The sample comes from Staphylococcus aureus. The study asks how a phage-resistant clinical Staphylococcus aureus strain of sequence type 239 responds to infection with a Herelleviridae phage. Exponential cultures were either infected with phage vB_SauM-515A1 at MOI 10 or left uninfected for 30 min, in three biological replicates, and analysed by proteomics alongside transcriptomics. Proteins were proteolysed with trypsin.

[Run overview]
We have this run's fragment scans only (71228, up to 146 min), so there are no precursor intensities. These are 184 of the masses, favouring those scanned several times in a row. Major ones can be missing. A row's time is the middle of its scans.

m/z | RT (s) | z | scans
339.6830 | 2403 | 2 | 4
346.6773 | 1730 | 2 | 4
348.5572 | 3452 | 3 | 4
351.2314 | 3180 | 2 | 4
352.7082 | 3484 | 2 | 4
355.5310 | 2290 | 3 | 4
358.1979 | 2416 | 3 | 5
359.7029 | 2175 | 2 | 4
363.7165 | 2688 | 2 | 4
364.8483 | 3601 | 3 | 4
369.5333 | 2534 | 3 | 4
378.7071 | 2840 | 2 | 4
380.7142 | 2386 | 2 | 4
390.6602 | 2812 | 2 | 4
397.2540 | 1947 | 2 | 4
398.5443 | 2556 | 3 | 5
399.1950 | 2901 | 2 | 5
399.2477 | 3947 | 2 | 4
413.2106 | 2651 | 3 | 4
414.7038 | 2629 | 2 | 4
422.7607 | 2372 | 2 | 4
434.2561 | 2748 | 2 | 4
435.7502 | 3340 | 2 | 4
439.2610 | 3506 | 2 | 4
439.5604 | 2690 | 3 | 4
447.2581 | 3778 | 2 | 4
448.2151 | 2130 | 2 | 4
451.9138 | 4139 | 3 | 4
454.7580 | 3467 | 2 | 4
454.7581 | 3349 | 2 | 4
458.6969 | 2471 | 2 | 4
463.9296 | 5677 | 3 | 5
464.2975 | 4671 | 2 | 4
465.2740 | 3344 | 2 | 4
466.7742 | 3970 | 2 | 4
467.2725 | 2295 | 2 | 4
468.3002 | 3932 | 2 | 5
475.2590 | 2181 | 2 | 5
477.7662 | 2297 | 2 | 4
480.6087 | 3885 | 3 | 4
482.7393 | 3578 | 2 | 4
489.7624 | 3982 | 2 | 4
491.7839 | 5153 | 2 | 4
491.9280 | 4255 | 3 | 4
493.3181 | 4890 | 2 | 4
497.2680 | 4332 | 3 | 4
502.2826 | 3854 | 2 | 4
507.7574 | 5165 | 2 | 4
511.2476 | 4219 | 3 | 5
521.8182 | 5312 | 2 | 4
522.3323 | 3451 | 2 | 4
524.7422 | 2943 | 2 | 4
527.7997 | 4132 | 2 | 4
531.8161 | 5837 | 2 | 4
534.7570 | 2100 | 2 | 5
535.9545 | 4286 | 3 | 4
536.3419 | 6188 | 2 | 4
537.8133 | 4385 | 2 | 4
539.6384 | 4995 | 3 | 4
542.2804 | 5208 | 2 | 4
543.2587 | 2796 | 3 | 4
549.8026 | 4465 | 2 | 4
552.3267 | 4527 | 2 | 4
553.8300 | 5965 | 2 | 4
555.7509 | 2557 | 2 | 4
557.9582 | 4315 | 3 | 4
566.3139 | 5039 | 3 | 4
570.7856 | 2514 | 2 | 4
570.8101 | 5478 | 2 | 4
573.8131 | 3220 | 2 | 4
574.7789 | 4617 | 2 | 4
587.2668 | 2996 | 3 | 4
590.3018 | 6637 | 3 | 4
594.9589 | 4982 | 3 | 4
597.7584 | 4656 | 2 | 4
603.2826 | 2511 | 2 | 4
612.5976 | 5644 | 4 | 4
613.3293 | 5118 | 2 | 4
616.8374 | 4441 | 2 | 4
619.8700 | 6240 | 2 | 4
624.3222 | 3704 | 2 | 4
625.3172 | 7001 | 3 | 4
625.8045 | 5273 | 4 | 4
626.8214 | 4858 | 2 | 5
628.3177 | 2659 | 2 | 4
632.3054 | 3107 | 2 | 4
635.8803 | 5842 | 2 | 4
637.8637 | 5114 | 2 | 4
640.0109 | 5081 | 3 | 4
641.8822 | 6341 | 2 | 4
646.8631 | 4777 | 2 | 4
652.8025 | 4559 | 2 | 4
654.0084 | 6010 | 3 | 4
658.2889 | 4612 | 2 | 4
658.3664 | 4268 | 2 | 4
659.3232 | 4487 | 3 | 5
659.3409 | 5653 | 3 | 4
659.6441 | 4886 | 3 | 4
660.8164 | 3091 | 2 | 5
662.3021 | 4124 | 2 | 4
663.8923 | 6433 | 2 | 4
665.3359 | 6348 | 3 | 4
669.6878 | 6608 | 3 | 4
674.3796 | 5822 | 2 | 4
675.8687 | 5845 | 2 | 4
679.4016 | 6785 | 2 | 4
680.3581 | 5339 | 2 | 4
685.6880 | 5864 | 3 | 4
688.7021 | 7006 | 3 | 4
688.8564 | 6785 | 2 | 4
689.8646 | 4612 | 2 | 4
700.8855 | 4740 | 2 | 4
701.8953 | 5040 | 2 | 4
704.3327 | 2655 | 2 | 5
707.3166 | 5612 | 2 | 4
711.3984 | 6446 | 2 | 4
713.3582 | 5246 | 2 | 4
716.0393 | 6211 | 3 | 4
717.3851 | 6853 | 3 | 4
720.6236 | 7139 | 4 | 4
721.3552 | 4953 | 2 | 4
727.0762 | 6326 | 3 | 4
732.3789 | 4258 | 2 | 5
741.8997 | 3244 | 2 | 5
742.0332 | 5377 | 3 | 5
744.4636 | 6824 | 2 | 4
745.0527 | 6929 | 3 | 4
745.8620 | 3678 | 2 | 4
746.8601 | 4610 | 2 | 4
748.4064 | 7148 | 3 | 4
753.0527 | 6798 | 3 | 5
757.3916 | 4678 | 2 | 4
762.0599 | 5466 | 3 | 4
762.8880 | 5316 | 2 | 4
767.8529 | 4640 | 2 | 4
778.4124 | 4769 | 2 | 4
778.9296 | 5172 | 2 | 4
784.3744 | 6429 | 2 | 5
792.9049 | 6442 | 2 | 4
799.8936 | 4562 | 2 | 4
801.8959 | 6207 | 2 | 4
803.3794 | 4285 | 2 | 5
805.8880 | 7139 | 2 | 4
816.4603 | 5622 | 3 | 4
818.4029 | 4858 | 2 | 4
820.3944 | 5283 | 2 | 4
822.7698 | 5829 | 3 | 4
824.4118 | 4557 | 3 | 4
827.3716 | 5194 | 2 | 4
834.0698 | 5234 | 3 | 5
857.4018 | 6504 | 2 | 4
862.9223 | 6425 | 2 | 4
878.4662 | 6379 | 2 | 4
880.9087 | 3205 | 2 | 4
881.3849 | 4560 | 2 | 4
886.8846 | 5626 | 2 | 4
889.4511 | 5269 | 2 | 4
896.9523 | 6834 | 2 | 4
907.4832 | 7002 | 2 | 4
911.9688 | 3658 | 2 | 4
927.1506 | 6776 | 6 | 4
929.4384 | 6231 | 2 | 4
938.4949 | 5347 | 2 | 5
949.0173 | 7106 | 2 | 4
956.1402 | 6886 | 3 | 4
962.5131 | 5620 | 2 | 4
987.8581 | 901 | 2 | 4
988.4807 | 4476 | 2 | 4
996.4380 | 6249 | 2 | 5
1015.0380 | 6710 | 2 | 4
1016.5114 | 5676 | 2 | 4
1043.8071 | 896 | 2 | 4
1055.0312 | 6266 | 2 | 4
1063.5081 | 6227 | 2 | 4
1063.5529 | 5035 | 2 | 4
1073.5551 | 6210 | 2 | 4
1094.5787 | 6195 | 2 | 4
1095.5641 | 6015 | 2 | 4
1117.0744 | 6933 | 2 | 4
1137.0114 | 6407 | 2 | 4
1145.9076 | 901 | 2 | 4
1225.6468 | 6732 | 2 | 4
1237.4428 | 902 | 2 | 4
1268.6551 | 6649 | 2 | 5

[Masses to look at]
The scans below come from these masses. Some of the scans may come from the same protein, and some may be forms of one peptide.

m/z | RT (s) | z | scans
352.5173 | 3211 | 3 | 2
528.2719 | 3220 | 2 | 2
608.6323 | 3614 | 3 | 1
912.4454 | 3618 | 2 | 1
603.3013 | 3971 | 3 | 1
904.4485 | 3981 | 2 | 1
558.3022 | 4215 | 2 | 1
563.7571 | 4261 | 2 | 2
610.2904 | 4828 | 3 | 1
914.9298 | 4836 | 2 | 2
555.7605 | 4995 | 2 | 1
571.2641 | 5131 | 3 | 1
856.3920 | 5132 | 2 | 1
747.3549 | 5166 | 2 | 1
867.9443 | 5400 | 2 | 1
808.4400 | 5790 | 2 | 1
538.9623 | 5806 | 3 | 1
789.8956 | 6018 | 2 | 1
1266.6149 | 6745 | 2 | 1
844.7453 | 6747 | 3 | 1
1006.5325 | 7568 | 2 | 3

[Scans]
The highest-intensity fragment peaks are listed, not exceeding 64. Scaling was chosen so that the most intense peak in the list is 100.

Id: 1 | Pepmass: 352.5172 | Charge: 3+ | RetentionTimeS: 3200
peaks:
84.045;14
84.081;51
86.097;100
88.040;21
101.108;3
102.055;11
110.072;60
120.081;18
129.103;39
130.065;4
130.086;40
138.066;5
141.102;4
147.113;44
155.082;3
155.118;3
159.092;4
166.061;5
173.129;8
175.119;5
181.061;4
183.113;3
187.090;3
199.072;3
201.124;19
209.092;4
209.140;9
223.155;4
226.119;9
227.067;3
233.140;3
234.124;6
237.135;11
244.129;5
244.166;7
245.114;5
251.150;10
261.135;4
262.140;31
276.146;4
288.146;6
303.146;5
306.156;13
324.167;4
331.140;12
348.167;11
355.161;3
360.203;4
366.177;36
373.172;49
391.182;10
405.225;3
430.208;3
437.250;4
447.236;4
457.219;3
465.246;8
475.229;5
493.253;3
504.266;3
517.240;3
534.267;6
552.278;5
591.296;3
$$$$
Leading candidate: DLHVSIEDK (confident)
From: ABC superfamily ATP binding cassette transporter, ABC protein (sufC, A0A0D1IDK8)
Fragment assignments: {"84.045": "immonium E-H2O", "84.081": "immonium K-NH3", "86.097": "immonium L/I", "88.040": "a1", "101.108": "immonium K", "102.055": "immonium E", "110.072": "immonium H", "129.103": "y1-H2O", "130.086": "y1-NH3", "147.113": "y1", "187.090": "y3-H2O++", "201.124": "a2", "209.140": "internal-HV-CO", "223.155": "internal-LH-CO", "237.135": "internal-HV", "244.129": "y2-H2O", "245.114": "y2-NH3", "251.150": "internal-LH", "262.140": "y2", "306.156": "internal-HVS-H2O", "324.167": "internal-HVS", "348.167": "b3-H2O", "366.177": "b3", "373.172": "y3-H2O", "391.182": "y3", "437.250": "a4", "447.236": "b4-H2O", "465.246": "b4", "504.266": "y4", "534.267": "b5-H2O", "552.278": "b5", "591.296": "y5"}

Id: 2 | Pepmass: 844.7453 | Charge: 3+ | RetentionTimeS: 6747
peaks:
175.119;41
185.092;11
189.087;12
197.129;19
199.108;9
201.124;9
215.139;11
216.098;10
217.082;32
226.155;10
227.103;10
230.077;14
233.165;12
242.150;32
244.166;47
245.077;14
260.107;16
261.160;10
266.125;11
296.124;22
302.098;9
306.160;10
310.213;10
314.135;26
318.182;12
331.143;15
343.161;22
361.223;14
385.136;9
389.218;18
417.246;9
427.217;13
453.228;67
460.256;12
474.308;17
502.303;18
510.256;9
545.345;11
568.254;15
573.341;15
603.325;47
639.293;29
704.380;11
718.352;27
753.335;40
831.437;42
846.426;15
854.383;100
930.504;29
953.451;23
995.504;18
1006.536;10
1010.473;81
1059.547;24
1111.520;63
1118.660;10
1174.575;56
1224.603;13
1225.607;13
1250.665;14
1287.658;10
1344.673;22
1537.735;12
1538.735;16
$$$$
Leading candidate: AGLFLAMQYPSEITGVTNADFMR (confident)
From: ABC superfamily ATP binding cassette transporter, ABC protein (sufC, A0A0D1IDK8)
Fragment assignments: {"175.119": "y1", "185.092": "internal-PS", "189.087": "internal-SE-CO", "197.129": "internal-IT-H2O", "201.124": "internal-VT", "215.139": "internal-IT", "216.098": "internal-TN", "217.082": "internal-SE", "233.165": "internal-LF-CO", "242.150": "b3", "260.107": "internal-MQ", "261.160": "internal-LF", "296.124": "internal-PSE-H2O", "306.160": "y2", "314.135": "internal-PSE", "318.182": "internal-GLF", "331.143": "internal-AMQ", "361.223": "a4", "389.218": "b4", "427.217": "internal-PSEI", "453.228": "y3", "474.308": "a5", "502.303": "b5", "545.345": "a6", "568.254": "y4", "573.341": "b6", "639.293": "y5", "704.380": "b7", "753.335": "y6", "854.383": "y7", "953.451": "y8", "995.504": "b9", "1010.473": "y9", "1111.520": "y10", "1224.603": "y11", "1225.607": "y11 isotope", "1537.735": "y14", "1538.735": "y14 isotope"}

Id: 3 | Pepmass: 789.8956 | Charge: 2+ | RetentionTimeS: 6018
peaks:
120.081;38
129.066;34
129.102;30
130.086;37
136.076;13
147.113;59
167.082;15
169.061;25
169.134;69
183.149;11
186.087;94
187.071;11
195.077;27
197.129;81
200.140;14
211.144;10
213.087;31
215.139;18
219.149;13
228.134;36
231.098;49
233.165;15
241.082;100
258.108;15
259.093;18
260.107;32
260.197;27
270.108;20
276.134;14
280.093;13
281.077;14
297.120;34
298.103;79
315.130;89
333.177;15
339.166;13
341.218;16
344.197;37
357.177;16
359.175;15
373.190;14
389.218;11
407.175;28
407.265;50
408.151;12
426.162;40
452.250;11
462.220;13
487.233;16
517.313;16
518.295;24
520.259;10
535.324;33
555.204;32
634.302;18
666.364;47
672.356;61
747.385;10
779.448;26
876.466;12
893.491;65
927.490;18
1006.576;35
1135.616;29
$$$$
Leading candidate: EEGQEINLMQFIK (confident)
From: ABC superfamily ATP binding cassette transporter, ABC protein (sufC, A0A0D1IDK8)
Fragment assignments: {"120.081": "immonium F", "129.102": "y1-H2O", "130.086": "y1-NH3", "147.113": "y1", "169.061": "internal-EG-H2O", "186.087": "internal-GQ", "187.071": "internal-EG", "200.140": "internal-IN-CO", "228.134": "internal-IN", "231.098": "a2", "241.082": "b2-H2O", "258.108": "internal-QE", "259.093": "b2", "260.107": "internal-MQ", "260.197": "y2", "276.134": "internal-QF", "297.120": "internal-EGQ-H2O", "298.103": "b3-H2O", "315.130": "internal-EGQ", "339.166": "internal-EIN-H2O", "341.218": "internal-INL", "357.177": "internal-EIN", "359.175": "internal-NLM", "373.190": "internal-LMQ", "389.218": "internal-QFI", "407.175": "internal-MQF", "407.265": "y3", "426.162": "b4-H2O", "487.233": "internal-NLMQ", "517.313": "y4-H2O", "518.295": "y4-NH3", "520.259": "internal-LMQF", "535.324": "y4", "555.204": "b5-H2O", "666.364": "y5", "779.448": "y6", "876.466": "y7-NH3", "893.491": "y7", "1006.576": "y8", "1135.616": "y9"}

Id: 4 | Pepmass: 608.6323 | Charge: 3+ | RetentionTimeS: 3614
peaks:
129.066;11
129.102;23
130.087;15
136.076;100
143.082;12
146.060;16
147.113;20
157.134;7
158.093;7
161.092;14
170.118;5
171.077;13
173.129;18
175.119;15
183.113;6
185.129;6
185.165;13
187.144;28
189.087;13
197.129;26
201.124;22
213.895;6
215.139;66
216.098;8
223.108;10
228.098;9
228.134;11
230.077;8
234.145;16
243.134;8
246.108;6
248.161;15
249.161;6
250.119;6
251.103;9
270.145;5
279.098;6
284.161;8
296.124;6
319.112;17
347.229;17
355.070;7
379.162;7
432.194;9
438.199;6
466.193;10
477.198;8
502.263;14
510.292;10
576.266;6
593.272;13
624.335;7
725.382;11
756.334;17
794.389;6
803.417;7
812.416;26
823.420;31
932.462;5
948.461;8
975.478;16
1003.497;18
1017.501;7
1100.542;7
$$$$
Leading candidate: STLSSAIM(ox)GHPSYEVTK (fairly confident)
From: ABC superfamily ATP binding cassette transporter, ABC protein (sufC, A0A0D1IDK8)
Fragment assignments: {"129.102": "y1-H2O", "130.087": "y1-NH3", "136.076": "immonium Y", "147.113": "y1", "161.092": "a2", "171.077": "b2-H2O", "189.087": "b2", "228.098": "internal-SSA-H2O", "246.108": "internal-SSA", "248.161": "y2", "284.161": "b3-H2O", "347.229": "y3", "477.198": "internal-PSYE", "576.266": "internal-PSYEV", "823.420": "y7", "1017.501": "y9", "1100.542": "y10-CH4SO"}

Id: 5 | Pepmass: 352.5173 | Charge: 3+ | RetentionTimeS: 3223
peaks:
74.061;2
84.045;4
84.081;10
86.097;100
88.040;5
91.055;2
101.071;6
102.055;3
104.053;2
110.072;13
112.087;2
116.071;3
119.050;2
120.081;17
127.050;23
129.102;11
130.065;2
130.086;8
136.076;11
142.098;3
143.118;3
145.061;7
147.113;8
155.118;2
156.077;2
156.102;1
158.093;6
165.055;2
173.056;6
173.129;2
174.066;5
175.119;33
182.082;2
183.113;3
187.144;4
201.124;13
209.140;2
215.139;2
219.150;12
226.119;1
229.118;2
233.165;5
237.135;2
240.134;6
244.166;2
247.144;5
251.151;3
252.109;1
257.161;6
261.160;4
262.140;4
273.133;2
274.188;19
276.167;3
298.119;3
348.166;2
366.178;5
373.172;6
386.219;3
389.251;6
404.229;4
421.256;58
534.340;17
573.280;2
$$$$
The same precursor as scan 1 and at about the same time. Shared peaks include that scan's b3, y1 and y2.
Leading candidate: DLHVSIEDK (fairly confident)
From: ABC superfamily ATP binding cassette transporter, ABC protein (sufC, A0A0D1IDK8)
Fragment assignments: {"74.061": "y1++", "84.045": "immonium E-H2O", "84.081": "immonium K-NH3", "86.097": "immonium L/I", "88.040": "a1", "102.055": "immonium E", "110.072": "immonium H", "129.102": "y1-H2O", "130.086": "y1-NH3", "147.113": "y1", "201.124": "a2", "229.118": "b2", "262.140": "y2", "348.166": "b3-H2O", "366.178": "b3", "373.172": "y3-H2O"}

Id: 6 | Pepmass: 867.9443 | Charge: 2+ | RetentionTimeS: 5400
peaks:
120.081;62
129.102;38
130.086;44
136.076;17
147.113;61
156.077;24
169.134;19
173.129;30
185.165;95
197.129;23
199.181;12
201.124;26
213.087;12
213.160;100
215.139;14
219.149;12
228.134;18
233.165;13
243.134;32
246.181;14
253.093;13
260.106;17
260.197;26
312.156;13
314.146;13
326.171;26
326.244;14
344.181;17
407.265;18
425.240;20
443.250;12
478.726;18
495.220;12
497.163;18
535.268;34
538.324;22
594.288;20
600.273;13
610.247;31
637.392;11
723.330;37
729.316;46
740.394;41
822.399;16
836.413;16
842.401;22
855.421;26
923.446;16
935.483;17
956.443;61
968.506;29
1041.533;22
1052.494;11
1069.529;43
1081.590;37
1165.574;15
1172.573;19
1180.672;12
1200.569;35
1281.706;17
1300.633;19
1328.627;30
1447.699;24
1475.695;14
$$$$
Compared with scan 3, this peptide measures about 156.10 Da heavier. Shared peaks include that scan's y1, y2 and y3.
Leading candidate: REEGQEINLMQFIK (confident)
From: ABC superfamily ATP binding cassette transporter, ABC protein (sufC, A0A0D1IDK8)
Fragment assignments: {"120.081": "immonium F", "129.102": "y1-H2O", "130.086": "y1-NH3", "147.113": "y1", "260.197": "y2", "407.265": "y3", "478.726": "b8++", "535.268": "b9++", "600.273": "b5", "729.316": "b6", "842.401": "b7", "956.443": "b8", "1041.533": "a9", "1052.494": "b9-NH3", "1069.529": "b9", "1172.573": "a10", "1200.569": "b10", "1300.633": "a11", "1328.627": "b11", "1447.699": "a12", "1475.695": "b12"}
Probable second peptide in the scan: VIIETVLLDHDEIVK/2 at m/z 868.50, with b2 213.160, y2 246.181, b3 326.244, y6 740.394, y7 855.421, y8 968.506, y9 1081.590, y11 1281.706

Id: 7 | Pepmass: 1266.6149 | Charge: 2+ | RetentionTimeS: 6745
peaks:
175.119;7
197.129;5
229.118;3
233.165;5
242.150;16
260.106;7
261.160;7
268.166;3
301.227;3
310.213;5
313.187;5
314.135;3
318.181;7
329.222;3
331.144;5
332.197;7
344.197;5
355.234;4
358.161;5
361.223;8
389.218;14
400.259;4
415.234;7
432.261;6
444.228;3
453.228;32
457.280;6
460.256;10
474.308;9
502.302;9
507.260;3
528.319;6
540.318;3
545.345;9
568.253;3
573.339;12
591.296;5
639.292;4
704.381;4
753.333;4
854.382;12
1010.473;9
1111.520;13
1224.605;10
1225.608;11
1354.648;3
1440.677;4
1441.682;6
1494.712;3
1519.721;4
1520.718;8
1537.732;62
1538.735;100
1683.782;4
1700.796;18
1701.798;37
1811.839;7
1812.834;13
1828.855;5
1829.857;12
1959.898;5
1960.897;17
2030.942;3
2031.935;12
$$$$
Same neutral mass as scan 2, in a different charge state and at about the same time. The peaks in common include that scan's y4, y5, y6, y7, y9, y10, y11 and y14.
Leading candidate: AGLFLAMQYPSEITGVTNADFMR (confident)
From: ABC superfamily ATP binding cassette transporter, ABC protein (sufC, A0A0D1IDK8)
Fragment assignments: {"175.119": "y1", "233.165": "internal-LF-CO", "242.150": "b3", "260.106": "internal-MQ", "261.160": "internal-LF", "314.135": "internal-PSE", "318.181": "internal-GLF", "331.144": "internal-AMQ", "332.197": "internal-FLA", "361.223": "a4", "389.218": "b4", "444.228": "internal-LAMQ", "453.228": "y3", "474.308": "a5", "502.302": "b5", "545.345": "a6", "568.253": "y4", "573.339": "b6", "639.292": "y5", "704.381": "b7", "753.333": "y6", "854.382": "y7", "1010.473": "y9", "1111.520": "y10", "1224.605": "y11", "1225.608": "y11 isotope", "1440.677": "y13", "1441.682": "y13 isotope", "1519.721": "y14-H2O", "1520.718": "y14-NH3", "1537.732": "y14", "1538.735": "y14 isotope", "1683.782": "y15-NH3", "1700.796": "y15", "1811.839": "y16-NH3", "1812.834": "y16-NH3 isotope", "1828.855": "y16", "1959.898": "y17", "2030.942": "y18"}

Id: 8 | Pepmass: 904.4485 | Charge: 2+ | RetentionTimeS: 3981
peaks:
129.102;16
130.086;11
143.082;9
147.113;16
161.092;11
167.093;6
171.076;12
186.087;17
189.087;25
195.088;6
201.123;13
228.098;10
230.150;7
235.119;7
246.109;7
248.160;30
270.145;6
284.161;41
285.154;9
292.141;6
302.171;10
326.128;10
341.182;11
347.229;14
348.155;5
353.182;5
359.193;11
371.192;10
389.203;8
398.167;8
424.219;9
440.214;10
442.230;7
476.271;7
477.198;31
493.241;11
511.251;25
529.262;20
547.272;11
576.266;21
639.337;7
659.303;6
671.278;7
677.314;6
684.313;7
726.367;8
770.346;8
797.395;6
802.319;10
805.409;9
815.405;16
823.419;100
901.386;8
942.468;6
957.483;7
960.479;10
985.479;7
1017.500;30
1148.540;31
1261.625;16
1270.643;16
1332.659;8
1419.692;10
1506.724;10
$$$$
Against scan 4, the neutral mass is about 15.99 Da lighter. Shared peaks include scan 4's b2, y1, y2, y3, y7 and y9.
Leading candidate: STLSSAIMGHPSYEVTK (confident)
From: ABC superfamily ATP binding cassette transporter, ABC protein (sufC, A0A0D1IDK8)
Fragment assignments: {"129.102": "y1-H2O", "130.086": "y1-NH3", "147.113": "y1", "161.092": "a2", "167.093": "internal-GH-CO", "171.076": "b2-H2O", "189.087": "b2", "195.088": "internal-GH", "201.123": "internal-LS", "228.098": "internal-SSA-H2O", "230.150": "y2-H2O", "235.119": "internal-HP", "246.109": "internal-SSA", "248.160": "y2", "284.161": "b3-H2O", "292.141": "internal-GHP", "302.171": "b3", "326.128": "internal-MGH", "347.229": "y3", "348.155": "internal-PSY", "359.193": "internal-LSSA", "371.192": "b4-H2O", "389.203": "b4", "476.271": "y4", "477.198": "internal-PSYE", "493.241": "b10++", "529.262": "b6-H2O", "547.272": "b6", "576.266": "internal-PSYEV", "639.337": "y5", "677.314": "internal-PSYEVT", "726.367": "y6", "805.409": "y7-H2O", "823.419": "y7", "942.468": "y8-H2O", "957.483": "a10", "960.479": "y8", "985.479": "b10", "1017.500": "y9", "1148.540": "y10", "1261.625": "y11", "1332.659": "y12", "1419.692": "y13", "1506.724": "y14"}

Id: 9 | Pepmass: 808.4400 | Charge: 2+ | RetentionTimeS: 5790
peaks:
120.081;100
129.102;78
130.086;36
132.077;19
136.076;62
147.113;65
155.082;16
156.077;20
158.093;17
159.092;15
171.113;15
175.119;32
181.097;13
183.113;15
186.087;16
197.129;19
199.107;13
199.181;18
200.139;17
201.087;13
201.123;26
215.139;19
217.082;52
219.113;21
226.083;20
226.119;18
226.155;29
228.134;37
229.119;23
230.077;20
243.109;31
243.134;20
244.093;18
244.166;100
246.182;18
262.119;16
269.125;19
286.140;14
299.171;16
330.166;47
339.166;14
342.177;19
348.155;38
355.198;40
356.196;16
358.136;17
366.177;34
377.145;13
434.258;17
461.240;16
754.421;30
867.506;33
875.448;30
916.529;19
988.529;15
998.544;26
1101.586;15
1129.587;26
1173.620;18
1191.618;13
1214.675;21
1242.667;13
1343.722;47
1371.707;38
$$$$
Leading candidate: RNEILQLMMLEPK via the M+1 peak (confident)
From: ABC superfamily ATP binding cassette transporter, ABC protein (sufC, A0A0D1IDK8)
Fragment assignments: {"129.102": "y1-H2O", "130.086": "y1-NH3", "147.113": "y1", "226.155": "y2-H2O", "244.166": "y2", "355.198": "y3-H2O", "366.177": "y6-NH3++", "434.258": "b7++", "754.421": "b6", "867.506": "b7", "998.544": "b8", "1101.586": "a9", "1129.587": "b9", "1214.675": "a10", "1242.667": "b10", "1343.722": "a11", "1371.707": "b11"}

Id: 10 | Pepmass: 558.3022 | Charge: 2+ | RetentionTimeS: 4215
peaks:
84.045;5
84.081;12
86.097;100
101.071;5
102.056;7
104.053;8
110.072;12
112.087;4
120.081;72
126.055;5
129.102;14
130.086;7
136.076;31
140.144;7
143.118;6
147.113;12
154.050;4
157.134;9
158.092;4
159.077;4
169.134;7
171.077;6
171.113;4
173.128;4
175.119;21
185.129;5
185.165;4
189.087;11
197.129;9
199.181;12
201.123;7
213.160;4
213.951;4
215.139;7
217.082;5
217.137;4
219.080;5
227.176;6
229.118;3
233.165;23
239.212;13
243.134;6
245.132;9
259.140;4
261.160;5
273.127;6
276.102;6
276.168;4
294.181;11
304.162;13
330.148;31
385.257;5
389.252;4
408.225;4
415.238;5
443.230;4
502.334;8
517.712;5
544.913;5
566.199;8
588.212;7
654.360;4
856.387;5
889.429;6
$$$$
Leading candidate: no confident match

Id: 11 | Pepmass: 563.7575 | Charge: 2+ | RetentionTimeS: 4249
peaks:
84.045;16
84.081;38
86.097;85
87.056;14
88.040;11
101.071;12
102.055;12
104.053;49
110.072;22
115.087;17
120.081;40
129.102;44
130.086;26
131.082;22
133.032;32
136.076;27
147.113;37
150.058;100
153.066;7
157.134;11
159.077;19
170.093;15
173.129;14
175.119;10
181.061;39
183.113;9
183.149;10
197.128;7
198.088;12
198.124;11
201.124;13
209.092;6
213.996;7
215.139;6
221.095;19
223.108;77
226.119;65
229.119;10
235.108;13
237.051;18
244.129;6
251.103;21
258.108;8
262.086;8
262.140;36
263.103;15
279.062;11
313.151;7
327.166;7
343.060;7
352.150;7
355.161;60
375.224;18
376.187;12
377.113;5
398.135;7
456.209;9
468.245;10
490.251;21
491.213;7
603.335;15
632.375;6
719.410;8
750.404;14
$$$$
Leading candidate: NM(ox)DFLDIDK (confident)
From: ABC superfamily ATP binding cassette transporter, ABC protein (sufC, A0A0D1IDK8)
Fragment assignments: {"84.081": "immonium K-NH3", "86.097": "immonium L/I", "87.056": "a1", "88.040": "immonium D", "104.053": "immonium M", "120.081": "immonium F", "129.102": "y1-H2O", "130.086": "y1-NH3", "147.113": "y1", "198.088": "b2-CH4SO", "244.129": "y2-H2O", "262.086": "b2", "262.140": "y2", "375.224": "y3", "376.187": "internal-DFL", "377.113": "b3", "490.251": "y4", "491.213": "internal-DFLD", "603.335": "y5", "750.404": "y6"}

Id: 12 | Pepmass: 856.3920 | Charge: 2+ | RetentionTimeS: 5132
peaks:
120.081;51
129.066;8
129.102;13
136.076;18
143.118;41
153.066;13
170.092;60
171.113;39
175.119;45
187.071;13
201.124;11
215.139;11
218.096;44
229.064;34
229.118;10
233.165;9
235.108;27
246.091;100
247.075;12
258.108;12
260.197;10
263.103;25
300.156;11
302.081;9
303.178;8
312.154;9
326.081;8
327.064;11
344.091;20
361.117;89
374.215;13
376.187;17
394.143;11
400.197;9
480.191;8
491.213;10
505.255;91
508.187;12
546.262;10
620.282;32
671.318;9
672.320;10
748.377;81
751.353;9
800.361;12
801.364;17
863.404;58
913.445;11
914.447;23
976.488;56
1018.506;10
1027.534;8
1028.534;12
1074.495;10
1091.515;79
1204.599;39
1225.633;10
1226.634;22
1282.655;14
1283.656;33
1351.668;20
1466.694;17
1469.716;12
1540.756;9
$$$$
Leading candidate: NMDFLDIDKDMAQR (confident)
From: ABC superfamily ATP binding cassette transporter, ABC protein (sufC, A0A0D1IDK8)
Fragment assignments: {"120.081": "immonium F", "175.119": "y1", "201.124": "internal-LD-CO", "218.096": "a2", "229.064": "b2-NH3", "229.118": "internal-LD", "235.108": "internal-DF-CO", "246.091": "b2", "247.075": "internal-MD", "263.103": "internal-DF", "303.178": "y2", "344.091": "b3-NH3", "361.117": "b3", "374.215": "y3", "376.187": "internal-DFL", "394.143": "internal-MDF", "480.191": "a4", "491.213": "internal-DFLD", "505.255": "y4", "508.187": "b4", "546.262": "y9++", "620.282": "y5", "748.377": "y6", "863.404": "y7", "976.488": "y8", "1074.495": "b9-H2O", "1091.515": "y9", "1204.599": "y10", "1351.668": "y11", "1466.694": "y12"}

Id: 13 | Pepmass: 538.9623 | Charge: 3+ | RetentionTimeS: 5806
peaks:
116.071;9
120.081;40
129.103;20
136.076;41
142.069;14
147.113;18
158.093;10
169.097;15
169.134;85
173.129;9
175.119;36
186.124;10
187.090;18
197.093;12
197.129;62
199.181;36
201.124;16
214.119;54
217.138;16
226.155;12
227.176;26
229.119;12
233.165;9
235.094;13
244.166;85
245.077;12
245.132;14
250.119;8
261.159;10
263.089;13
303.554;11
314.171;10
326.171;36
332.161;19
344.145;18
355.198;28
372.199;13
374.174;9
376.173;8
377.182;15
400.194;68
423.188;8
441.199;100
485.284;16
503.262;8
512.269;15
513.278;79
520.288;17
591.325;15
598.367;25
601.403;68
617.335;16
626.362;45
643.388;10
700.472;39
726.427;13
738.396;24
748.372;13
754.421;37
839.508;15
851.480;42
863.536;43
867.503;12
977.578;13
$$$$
Leading candidate: RNEILQLMMLEPK (confident)
From: ABC superfamily ATP binding cassette transporter, ABC protein (sufC, A0A0D1IDK8)
Fragment assignments: {"129.103": "y1-H2O", "147.113": "y1", "226.155": "y2-H2O", "244.166": "y2", "355.198": "y3-H2O", "372.199": "a3", "374.174": "internal-MLE", "376.173": "internal-LMM", "400.194": "b3", "485.284": "a4", "513.278": "b4", "598.367": "a5", "617.335": "y5", "626.362": "b5", "726.427": "a6", "748.372": "y6", "754.421": "b6", "839.508": "a7", "867.503": "b7"}

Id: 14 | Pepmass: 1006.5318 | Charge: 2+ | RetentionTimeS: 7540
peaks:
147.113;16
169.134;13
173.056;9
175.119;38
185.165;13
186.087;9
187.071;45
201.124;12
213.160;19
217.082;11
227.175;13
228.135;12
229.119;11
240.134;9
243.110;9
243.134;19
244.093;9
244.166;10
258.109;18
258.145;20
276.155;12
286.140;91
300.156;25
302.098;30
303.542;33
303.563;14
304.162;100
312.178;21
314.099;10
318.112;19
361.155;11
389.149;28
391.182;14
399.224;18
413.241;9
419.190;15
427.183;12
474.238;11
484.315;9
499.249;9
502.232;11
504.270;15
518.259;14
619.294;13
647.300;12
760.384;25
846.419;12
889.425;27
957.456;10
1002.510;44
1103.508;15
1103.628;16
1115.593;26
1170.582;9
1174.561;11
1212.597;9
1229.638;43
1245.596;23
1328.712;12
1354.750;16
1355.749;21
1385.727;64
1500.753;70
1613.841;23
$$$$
Leading candidate: GEVLLDGVNILELEVDER (confident)
From: ABC superfamily ATP binding cassette transporter, ABC protein (sufC, A0A0D1IDK8)
Fragment assignments: {"173.056": "internal-DG", "175.119": "y1", "185.165": "internal-VL-CO", "187.071": "b2", "201.124": "internal-EV-CO", "213.160": "internal-VL", "227.175": "internal-LL", "228.135": "internal-NI", "229.119": "internal-EV", "243.134": "internal-LE", "258.145": "a3", "286.140": "b3", "304.162": "y2", "399.224": "b4", "419.190": "y3", "518.259": "y4", "647.300": "y5", "760.384": "y6", "889.425": "y7", "1002.510": "y8", "1115.593": "y9", "1229.638": "y10", "1328.712": "y11", "1385.727": "y12", "1500.753": "y13", "1613.841": "y14"}
Probable second peptide in the scan: MADAILEGQQGVSNEEVAAEQNIDLDEK/3 at m/z 1006.14, with y1 147.113, y2 276.155, b3 318.112, b4 389.149, y3 391.182, b5 502.232, y4 504.270, y5 619.294, y7 846.419, y10 1174.561, y11 1245.596

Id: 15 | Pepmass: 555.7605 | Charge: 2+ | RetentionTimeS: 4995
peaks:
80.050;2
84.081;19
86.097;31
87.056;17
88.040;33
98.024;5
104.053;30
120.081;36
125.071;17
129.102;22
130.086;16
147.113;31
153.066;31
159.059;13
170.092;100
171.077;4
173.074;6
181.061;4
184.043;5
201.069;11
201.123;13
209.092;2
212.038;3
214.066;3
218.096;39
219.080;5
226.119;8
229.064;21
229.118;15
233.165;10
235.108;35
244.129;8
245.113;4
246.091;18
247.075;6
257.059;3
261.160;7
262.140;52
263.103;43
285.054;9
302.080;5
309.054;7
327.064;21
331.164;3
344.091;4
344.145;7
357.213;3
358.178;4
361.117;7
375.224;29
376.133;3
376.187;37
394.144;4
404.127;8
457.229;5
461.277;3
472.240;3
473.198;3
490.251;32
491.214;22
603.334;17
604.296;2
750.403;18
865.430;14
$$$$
Compared with scan 11, this peptide measures about 15.99 Da lighter. The peaks in common include that scan's y1, y2, y3, y4, y5 and y6. Moved by the same mass: that scan's b2 to 246.091, b3 to 361.117.
Leading candidate: NMDFLDIDK (confident)
From: ABC superfamily ATP binding cassette transporter, ABC protein (sufC, A0A0D1IDK8)
Fragment assignments: {"84.081": "immonium K-NH3", "86.097": "immonium L/I", "87.056": "a1", "88.040": "immonium D", "104.053": "immonium M", "120.081": "immonium F", "129.102": "y1-H2O", "130.086": "y1-NH3", "147.113": "y1", "201.123": "internal-LD-CO", "218.096": "a2", "219.080": "internal-MD-CO", "229.064": "b2-NH3", "229.118": "internal-LD", "233.165": "internal-FL-CO", "235.108": "internal-DF-CO", "244.129": "y2-H2O", "245.113": "y2-NH3", "246.091": "b2", "247.075": "internal-MD", "261.160": "internal-FL", "262.140": "y2", "263.103": "internal-DF", "344.091": "b3-NH3", "344.145": "internal-DID", "357.213": "y3-H2O", "361.117": "b3", "375.224": "y3", "376.187": "internal-DFL", "394.144": "internal-MDF", "457.229": "internal-LDID", "472.240": "y4-H2O", "490.251": "y4", "491.214": "internal-DFLD", "603.334": "y5", "750.403": "y6", "865.430": "y7"}

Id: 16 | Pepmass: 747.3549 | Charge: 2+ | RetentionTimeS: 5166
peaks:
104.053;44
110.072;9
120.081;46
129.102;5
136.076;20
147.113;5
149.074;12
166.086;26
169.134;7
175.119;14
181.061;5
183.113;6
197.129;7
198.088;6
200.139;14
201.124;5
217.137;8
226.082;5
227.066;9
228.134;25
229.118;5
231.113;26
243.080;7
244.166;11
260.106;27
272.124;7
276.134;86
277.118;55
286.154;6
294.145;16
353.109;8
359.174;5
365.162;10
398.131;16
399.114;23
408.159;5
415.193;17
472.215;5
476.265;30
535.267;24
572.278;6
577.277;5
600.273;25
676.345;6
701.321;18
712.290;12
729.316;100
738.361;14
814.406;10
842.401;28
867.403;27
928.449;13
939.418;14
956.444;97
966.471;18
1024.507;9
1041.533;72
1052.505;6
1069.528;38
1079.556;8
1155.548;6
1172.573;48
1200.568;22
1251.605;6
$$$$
Relative to scan 6, the neutral mass is about 241.18 Da lighter. Shared peaks include that scan's b5, b6, b7, b8, b9, b9++ and b10. Moved by the same mass: that scan's y3 to 166.086 (y1 here).
Leading candidate: REEGQEINLMQF (confident)
From: ABC superfamily ATP binding cassette transporter, ABC protein (sufC, A0A0D1IDK8)
Fragment assignments: {"104.053": "immonium M", "120.081": "immonium F", "166.086": "y1", "200.139": "internal-IN-CO", "228.134": "internal-IN", "260.106": "internal-MQ", "276.134": "y2-H2O", "277.118": "y2-NH3", "286.154": "b2", "294.145": "y2", "359.174": "internal-NLM", "365.162": "b6++", "408.159": "y3-NH3", "415.193": "b3", "472.215": "b4", "535.267": "b9++", "572.278": "a5", "600.273": "b5", "701.321": "a6", "712.290": "b6-NH3", "729.316": "b6", "814.406": "a7", "842.401": "b7", "928.449": "a8", "939.418": "b8-NH3", "956.444": "b8", "1041.533": "a9", "1052.505": "b9-NH3", "1069.528": "b9", "1172.573": "a10", "1200.568": "b10"}

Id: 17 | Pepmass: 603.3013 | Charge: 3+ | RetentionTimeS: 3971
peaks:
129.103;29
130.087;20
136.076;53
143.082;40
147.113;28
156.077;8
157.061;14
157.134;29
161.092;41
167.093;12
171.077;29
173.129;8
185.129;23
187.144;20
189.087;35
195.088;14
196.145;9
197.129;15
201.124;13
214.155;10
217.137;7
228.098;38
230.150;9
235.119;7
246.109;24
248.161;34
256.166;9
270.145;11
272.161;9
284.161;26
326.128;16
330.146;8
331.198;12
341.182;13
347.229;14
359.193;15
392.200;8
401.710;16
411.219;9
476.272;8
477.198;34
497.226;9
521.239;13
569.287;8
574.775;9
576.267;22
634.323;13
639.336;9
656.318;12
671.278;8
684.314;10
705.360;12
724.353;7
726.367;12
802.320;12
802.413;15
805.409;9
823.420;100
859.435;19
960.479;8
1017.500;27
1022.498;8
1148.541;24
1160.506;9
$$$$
The same neutral mass as scan 8, in a different charge state and at about the same time. Shared peaks include scan 8's y3, y4, y5, y6, y7, y8, y9 and y10.
Leading candidate: STLSSAIMGHPSYEVTK (confident)
From: ABC superfamily ATP binding cassette transporter, ABC protein (sufC, A0A0D1IDK8)
Fragment assignments: {"129.103": "y1-H2O", "130.087": "y1-NH3", "136.076": "immonium Y", "147.113": "y1", "157.134": "internal-AI-CO", "161.092": "a2", "167.093": "internal-GH-CO", "171.077": "b2-H2O", "173.129": "internal-LS-CO", "185.129": "internal-AI", "189.087": "b2", "195.088": "internal-GH", "201.124": "internal-LS", "228.098": "internal-SSA-H2O", "230.150": "y2-H2O", "235.119": "internal-HP", "246.109": "internal-SSA", "248.161": "y2", "272.161": "internal-SAI", "284.161": "b3-H2O", "326.128": "internal-MGH", "347.229": "y3", "359.193": "internal-LSSA", "476.272": "y4", "477.198": "internal-PSYE", "574.775": "y10++", "576.267": "internal-PSYEV", "639.336": "y5", "726.367": "y6", "805.409": "y7-H2O", "823.420": "y7", "960.479": "y8", "1017.500": "y9", "1148.541": "y10"}

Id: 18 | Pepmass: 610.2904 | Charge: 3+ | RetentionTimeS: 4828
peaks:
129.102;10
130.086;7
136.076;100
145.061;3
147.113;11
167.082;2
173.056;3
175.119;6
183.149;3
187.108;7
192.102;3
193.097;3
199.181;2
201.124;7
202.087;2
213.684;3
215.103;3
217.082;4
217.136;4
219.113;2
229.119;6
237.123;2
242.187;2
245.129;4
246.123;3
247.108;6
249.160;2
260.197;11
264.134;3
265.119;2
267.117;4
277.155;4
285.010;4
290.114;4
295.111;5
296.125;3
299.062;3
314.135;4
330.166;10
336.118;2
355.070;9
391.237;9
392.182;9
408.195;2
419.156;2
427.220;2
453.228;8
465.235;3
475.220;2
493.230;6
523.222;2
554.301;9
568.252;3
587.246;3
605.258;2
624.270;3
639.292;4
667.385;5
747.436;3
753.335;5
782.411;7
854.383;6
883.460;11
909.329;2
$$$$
Relative to scan 2, this peptide measures about 703.36 Da lighter. Recurring here: scan 2's y1, y3, y4, y5, y6 and y7.
Leading candidate: QYPSEITGVTNADFMR (fairly confident)
From: ABC superfamily ATP binding cassette transporter, ABC protein (sufC, A0A0D1IDK8)
Fragment assignments: {"136.076": "immonium Y", "175.119": "y1", "264.134": "a2", "296.125": "internal-PSE-H2O", "314.135": "internal-PSE", "330.166": "internal-SEI", "427.220": "internal-PSEI", "453.228": "y3", "568.252": "y4", "587.246": "b5-H2O", "605.258": "b5", "639.292": "y5", "753.335": "y6", "854.383": "y7"}

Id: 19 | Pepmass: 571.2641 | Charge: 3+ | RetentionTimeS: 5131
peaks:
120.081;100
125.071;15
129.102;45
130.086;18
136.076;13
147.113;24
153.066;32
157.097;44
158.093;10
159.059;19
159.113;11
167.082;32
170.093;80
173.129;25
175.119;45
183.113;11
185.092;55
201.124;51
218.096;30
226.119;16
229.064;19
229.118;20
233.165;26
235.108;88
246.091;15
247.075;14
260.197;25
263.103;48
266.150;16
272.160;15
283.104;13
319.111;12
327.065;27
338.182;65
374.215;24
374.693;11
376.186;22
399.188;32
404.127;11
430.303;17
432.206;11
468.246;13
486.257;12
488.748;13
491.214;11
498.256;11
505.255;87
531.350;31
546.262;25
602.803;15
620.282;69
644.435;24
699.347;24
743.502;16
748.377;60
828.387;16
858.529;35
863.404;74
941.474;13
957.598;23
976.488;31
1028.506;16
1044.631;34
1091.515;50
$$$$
Same neutral mass as scan 12, at another charge and at about the same time. The peaks in common include scan 12's y3, y4, y5, y6, y7, y8, y9 and y9++.
Leading candidate: NMDFLDIDKDMAQR (confident)
From: ABC superfamily ATP binding cassette transporter, ABC protein (sufC, A0A0D1IDK8)
Fragment assignments: {"120.081": "immonium F", "158.093": "y1-NH3", "175.119": "y1", "218.096": "a2", "229.064": "b2-NH3", "246.091": "b2", "374.215": "y3", "374.693": "y6++", "376.186": "internal-DFL", "432.206": "y7++", "488.748": "y8++", "491.214": "internal-DFLD", "505.255": "y4", "546.262": "y9++", "602.803": "y10++", "620.282": "y5", "748.377": "y6", "863.404": "y7", "976.488": "y8", "1091.515": "y9"}

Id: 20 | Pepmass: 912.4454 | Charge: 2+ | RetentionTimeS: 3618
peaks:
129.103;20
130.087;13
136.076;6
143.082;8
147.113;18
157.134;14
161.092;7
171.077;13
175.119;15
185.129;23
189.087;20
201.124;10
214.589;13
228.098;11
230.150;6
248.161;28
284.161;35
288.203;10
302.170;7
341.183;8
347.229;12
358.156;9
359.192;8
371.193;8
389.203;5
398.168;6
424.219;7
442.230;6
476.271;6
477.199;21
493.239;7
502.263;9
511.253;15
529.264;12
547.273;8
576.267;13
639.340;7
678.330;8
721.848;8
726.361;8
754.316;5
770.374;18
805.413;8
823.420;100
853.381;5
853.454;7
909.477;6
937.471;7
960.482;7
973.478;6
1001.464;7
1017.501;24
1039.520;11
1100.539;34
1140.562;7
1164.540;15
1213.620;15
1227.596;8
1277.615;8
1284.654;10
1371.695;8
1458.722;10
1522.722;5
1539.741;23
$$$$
The same neutral mass as scan 4, at another charge and at about the same time. Recurring here: scan 4's b2, y1, y2, y3, y7 and y9.
Leading candidate: STLSSAIM(ox)GHPSYEVTK (confident)
From: ABC superfamily ATP binding cassette transporter, ABC protein (sufC, A0A0D1IDK8)
Fragment assignments: {"129.103": "y1-H2O", "130.087": "y1-NH3", "136.076": "immonium Y", "147.113": "y1", "161.092": "a2", "171.077": "b2-H2O", "189.087": "b2", "201.124": "internal-LS", "230.150": "y2-H2O", "248.161": "y2", "284.161": "b3-H2O", "302.170": "b3", "347.229": "y3", "359.192": "internal-LSSA", "371.193": "b4-H2O", "389.203": "b4", "476.271": "y4", "477.199": "internal-PSYE", "529.264": "b6-H2O", "547.273": "b6", "576.267": "internal-PSYEV", "639.340": "y5", "726.361": "y6", "805.413": "y7-H2O", "823.420": "y7", "937.471": "b10-CH4SO", "960.482": "y8", "973.478": "a10", "1001.464": "b10", "1017.501": "y9", "1100.539": "y10-CH4SO", "1164.540": "y10", "1213.620": "y11-CH4SO", "1277.615": "y11", "1284.654": "y12-CH4SO", "1371.695": "y13-CH4SO", "1458.722": "y14-CH4SO", "1522.722": "y14"}
Probable second peptide in the scan: ALVPSGASTGEHEAVELR/2 at m/z 911.97, with y1 175.119, b2 185.129, y2 288.203, y7 853.454, y9 1039.520, y10 1140.562, y11 1227.596, y15 1539.741

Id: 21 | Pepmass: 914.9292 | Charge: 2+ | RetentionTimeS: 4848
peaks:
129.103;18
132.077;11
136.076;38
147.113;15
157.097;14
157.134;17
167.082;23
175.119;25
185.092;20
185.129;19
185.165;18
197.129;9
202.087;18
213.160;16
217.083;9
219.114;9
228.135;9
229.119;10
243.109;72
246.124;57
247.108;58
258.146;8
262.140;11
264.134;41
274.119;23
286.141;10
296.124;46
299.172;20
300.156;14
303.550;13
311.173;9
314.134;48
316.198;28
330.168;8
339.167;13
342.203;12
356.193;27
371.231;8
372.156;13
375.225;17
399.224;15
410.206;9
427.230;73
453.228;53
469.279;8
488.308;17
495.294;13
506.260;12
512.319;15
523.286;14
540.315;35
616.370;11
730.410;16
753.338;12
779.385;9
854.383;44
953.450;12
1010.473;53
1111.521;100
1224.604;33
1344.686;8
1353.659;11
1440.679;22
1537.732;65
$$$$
Same neutral mass as scan 18, at another charge and at about the same time. Shared peaks include scan 18's y1, y3, y6 and y7.
Leading candidate: QYPSEITGVTNADFMR (confident)
From: ABC superfamily ATP binding cassette transporter, ABC protein (sufC, A0A0D1IDK8)
Fragment assignments: {"136.076": "immonium Y", "175.119": "y1", "258.146": "internal-TGV", "264.134": "a2", "274.119": "b2-H2O", "296.124": "internal-PSE-H2O", "314.134": "internal-PSE", "330.168": "internal-SEI", "371.231": "internal-ITGV", "372.156": "b3-NH3", "453.228": "y3", "753.338": "y6", "854.383": "y7", "953.450": "y8", "1010.473": "y9", "1111.521": "y10", "1224.604": "y11", "1353.659": "y12", "1440.679": "y13", "1537.732": "y14"}

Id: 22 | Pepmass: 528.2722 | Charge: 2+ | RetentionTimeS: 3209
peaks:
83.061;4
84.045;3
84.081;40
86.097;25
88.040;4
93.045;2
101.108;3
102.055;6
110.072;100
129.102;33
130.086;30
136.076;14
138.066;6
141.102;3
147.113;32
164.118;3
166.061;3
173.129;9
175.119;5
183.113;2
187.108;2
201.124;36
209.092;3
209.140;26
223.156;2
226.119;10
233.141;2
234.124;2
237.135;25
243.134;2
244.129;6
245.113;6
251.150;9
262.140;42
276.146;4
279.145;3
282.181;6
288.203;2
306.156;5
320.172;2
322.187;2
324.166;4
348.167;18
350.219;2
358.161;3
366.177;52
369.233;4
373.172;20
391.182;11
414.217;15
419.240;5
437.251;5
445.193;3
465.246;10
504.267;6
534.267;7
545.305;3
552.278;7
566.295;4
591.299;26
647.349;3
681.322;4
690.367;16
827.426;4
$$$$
The same neutral mass as scan 1, at another charge and at about the same time. Shared peaks include scan 1's b3, b4, b5, y1, y2, y3, y4 and y5.
Leading candidate: DLHVSIEDK (confident)
From: ABC superfamily ATP binding cassette transporter, ABC protein (sufC, A0A0D1IDK8)
Fragment assignments: {"84.045": "immonium E-H2O", "84.081": "immonium K-NH3", "86.097": "immonium L/I", "88.040": "a1", "101.108": "immonium K", "102.055": "immonium E", "110.072": "immonium H", "129.102": "y1-H2O", "130.086": "y1-NH3", "147.113": "y1", "187.108": "internal-VS", "201.124": "a2", "209.140": "internal-HV-CO", "223.156": "internal-LH-CO", "237.135": "internal-HV", "243.134": "internal-IE", "244.129": "y2-H2O", "245.113": "y2-NH3", "251.150": "internal-LH", "262.140": "y2", "306.156": "internal-HVS-H2O", "324.166": "internal-HVS", "348.167": "b3-H2O", "350.219": "internal-LHV", "358.161": "internal-IED", "366.177": "b3", "373.172": "y3-H2O", "391.182": "y3", "414.217": "y7++", "437.251": "a4", "445.193": "internal-SIED", "465.246": "b4", "504.267": "y4", "534.267": "b5-H2O", "552.278": "b5", "591.299": "y5", "647.349": "b6-H2O", "690.367": "y6", "827.426": "y7"}

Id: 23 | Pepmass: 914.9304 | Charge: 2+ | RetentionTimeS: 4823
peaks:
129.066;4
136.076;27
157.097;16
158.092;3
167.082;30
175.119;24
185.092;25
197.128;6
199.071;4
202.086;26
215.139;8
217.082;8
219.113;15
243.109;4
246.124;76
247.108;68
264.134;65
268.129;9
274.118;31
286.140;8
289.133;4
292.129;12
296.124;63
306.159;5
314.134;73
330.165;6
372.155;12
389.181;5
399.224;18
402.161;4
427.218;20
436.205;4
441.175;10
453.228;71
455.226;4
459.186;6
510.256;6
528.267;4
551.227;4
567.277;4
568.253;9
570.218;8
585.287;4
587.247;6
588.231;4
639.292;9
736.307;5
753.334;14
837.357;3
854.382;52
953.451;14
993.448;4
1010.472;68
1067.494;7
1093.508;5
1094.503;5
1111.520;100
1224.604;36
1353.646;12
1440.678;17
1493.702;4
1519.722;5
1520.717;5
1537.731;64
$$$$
Same precursor as scan 21 and at about the same time. Recurring here: that scan's y7, y8, y9, y10, y11, y12, y13 and y14.
Leading candidate: QYPSEITGVTNADFMR (confident)
From: ABC superfamily ATP binding cassette transporter, ABC protein (sufC, A0A0D1IDK8)
Fragment assignments: {"136.076": "immonium Y", "157.097": "internal-GV", "158.092": "y1-NH3", "167.082": "internal-PS-H2O", "175.119": "y1", "185.092": "internal-PS", "197.128": "internal-IT-H2O", "199.071": "internal-SE-H2O", "215.139": "internal-IT", "217.082": "internal-SE", "264.134": "a2", "274.118": "b2-H2O", "289.133": "y2-NH3", "292.129": "b2", "296.124": "internal-PSE-H2O", "306.159": "y2", "314.134": "internal-PSE", "330.165": "internal-SEI", "372.155": "b3-NH3", "389.181": "b3", "402.161": "internal-TNAD", "427.218": "internal-PSEI", "436.205": "y3-NH3", "453.228": "y3", "459.186": "b4-NH3", "528.267": "internal-PSEIT", "551.227": "y4-NH3", "568.253": "y4", "585.287": "internal-PSEITG", "587.247": "b5-H2O", "588.231": "b5-NH3", "639.292": "y5", "736.307": "y6-NH3", "753.334": "y6", "837.357": "y7-NH3", "854.382": "y7", "953.451": "y8", "993.448": "y9-NH3", "1010.472": "y9", "1093.508": "y10-H2O", "1094.503": "y10-NH3", "1111.520": "y10", "1224.604": "y11", "1353.646": "y12", "1440.678": "y13", "1519.722": "y14-H2O", "1520.717": "y14-NH3", "1537.731": "y14"}

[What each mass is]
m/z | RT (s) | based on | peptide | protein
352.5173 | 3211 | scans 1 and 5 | DLHVSIEDK | sufC
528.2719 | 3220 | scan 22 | DLHVSIEDK | sufC
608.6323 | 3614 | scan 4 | STLSSAIM(ox)GHPSYEVTK | sufC
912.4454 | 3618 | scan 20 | STLSSAIM(ox)GHPSYEVTK | sufC
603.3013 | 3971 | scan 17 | STLSSAIMGHPSYEVTK | sufC
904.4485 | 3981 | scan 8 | STLSSAIMGHPSYEVTK | sufC
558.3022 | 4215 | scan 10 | not assigned | -
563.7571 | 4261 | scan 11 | NM(ox)DFLDIDK | sufC
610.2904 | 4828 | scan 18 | QYPSEITGVTNADFMR | sufC
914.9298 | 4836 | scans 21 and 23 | QYPSEITGVTNADFMR | sufC
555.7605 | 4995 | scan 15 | NMDFLDIDK | sufC
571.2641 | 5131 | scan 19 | NMDFLDIDKDMAQR | sufC
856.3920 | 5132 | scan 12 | NMDFLDIDKDMAQR | sufC
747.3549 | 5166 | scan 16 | REEGQEINLMQF | sufC
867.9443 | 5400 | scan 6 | REEGQEINLMQFIK | sufC
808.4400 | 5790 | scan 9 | RNEILQLMMLEPK via the M+1 peak | sufC
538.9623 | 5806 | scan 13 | RNEILQLMMLEPK | sufC
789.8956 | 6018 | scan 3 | EEGQEINLMQFIK | sufC
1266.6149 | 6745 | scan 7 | AGLFLAMQYPSEITGVTNADFMR | sufC
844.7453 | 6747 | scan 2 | AGLFLAMQYPSEITGVTNADFMR | sufC
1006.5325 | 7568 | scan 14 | GEVLLDGVNILELEVDER | sufC

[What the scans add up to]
- Scans 1, 2, 3, 4, 5, 6, 7, 8, 9, 11, 12, 13, 14, 15, 16, 17, 18, 19, 20, 21, 22 and 23: 11 peptides of ABC superfamily ATP binding cassette transporter, ABC protein (sufC, A0A0D1IDK8). These scans cover residues 9-17, 44-78, 81-103, 110-123, 128-141 and 154-166 of its 253 residues.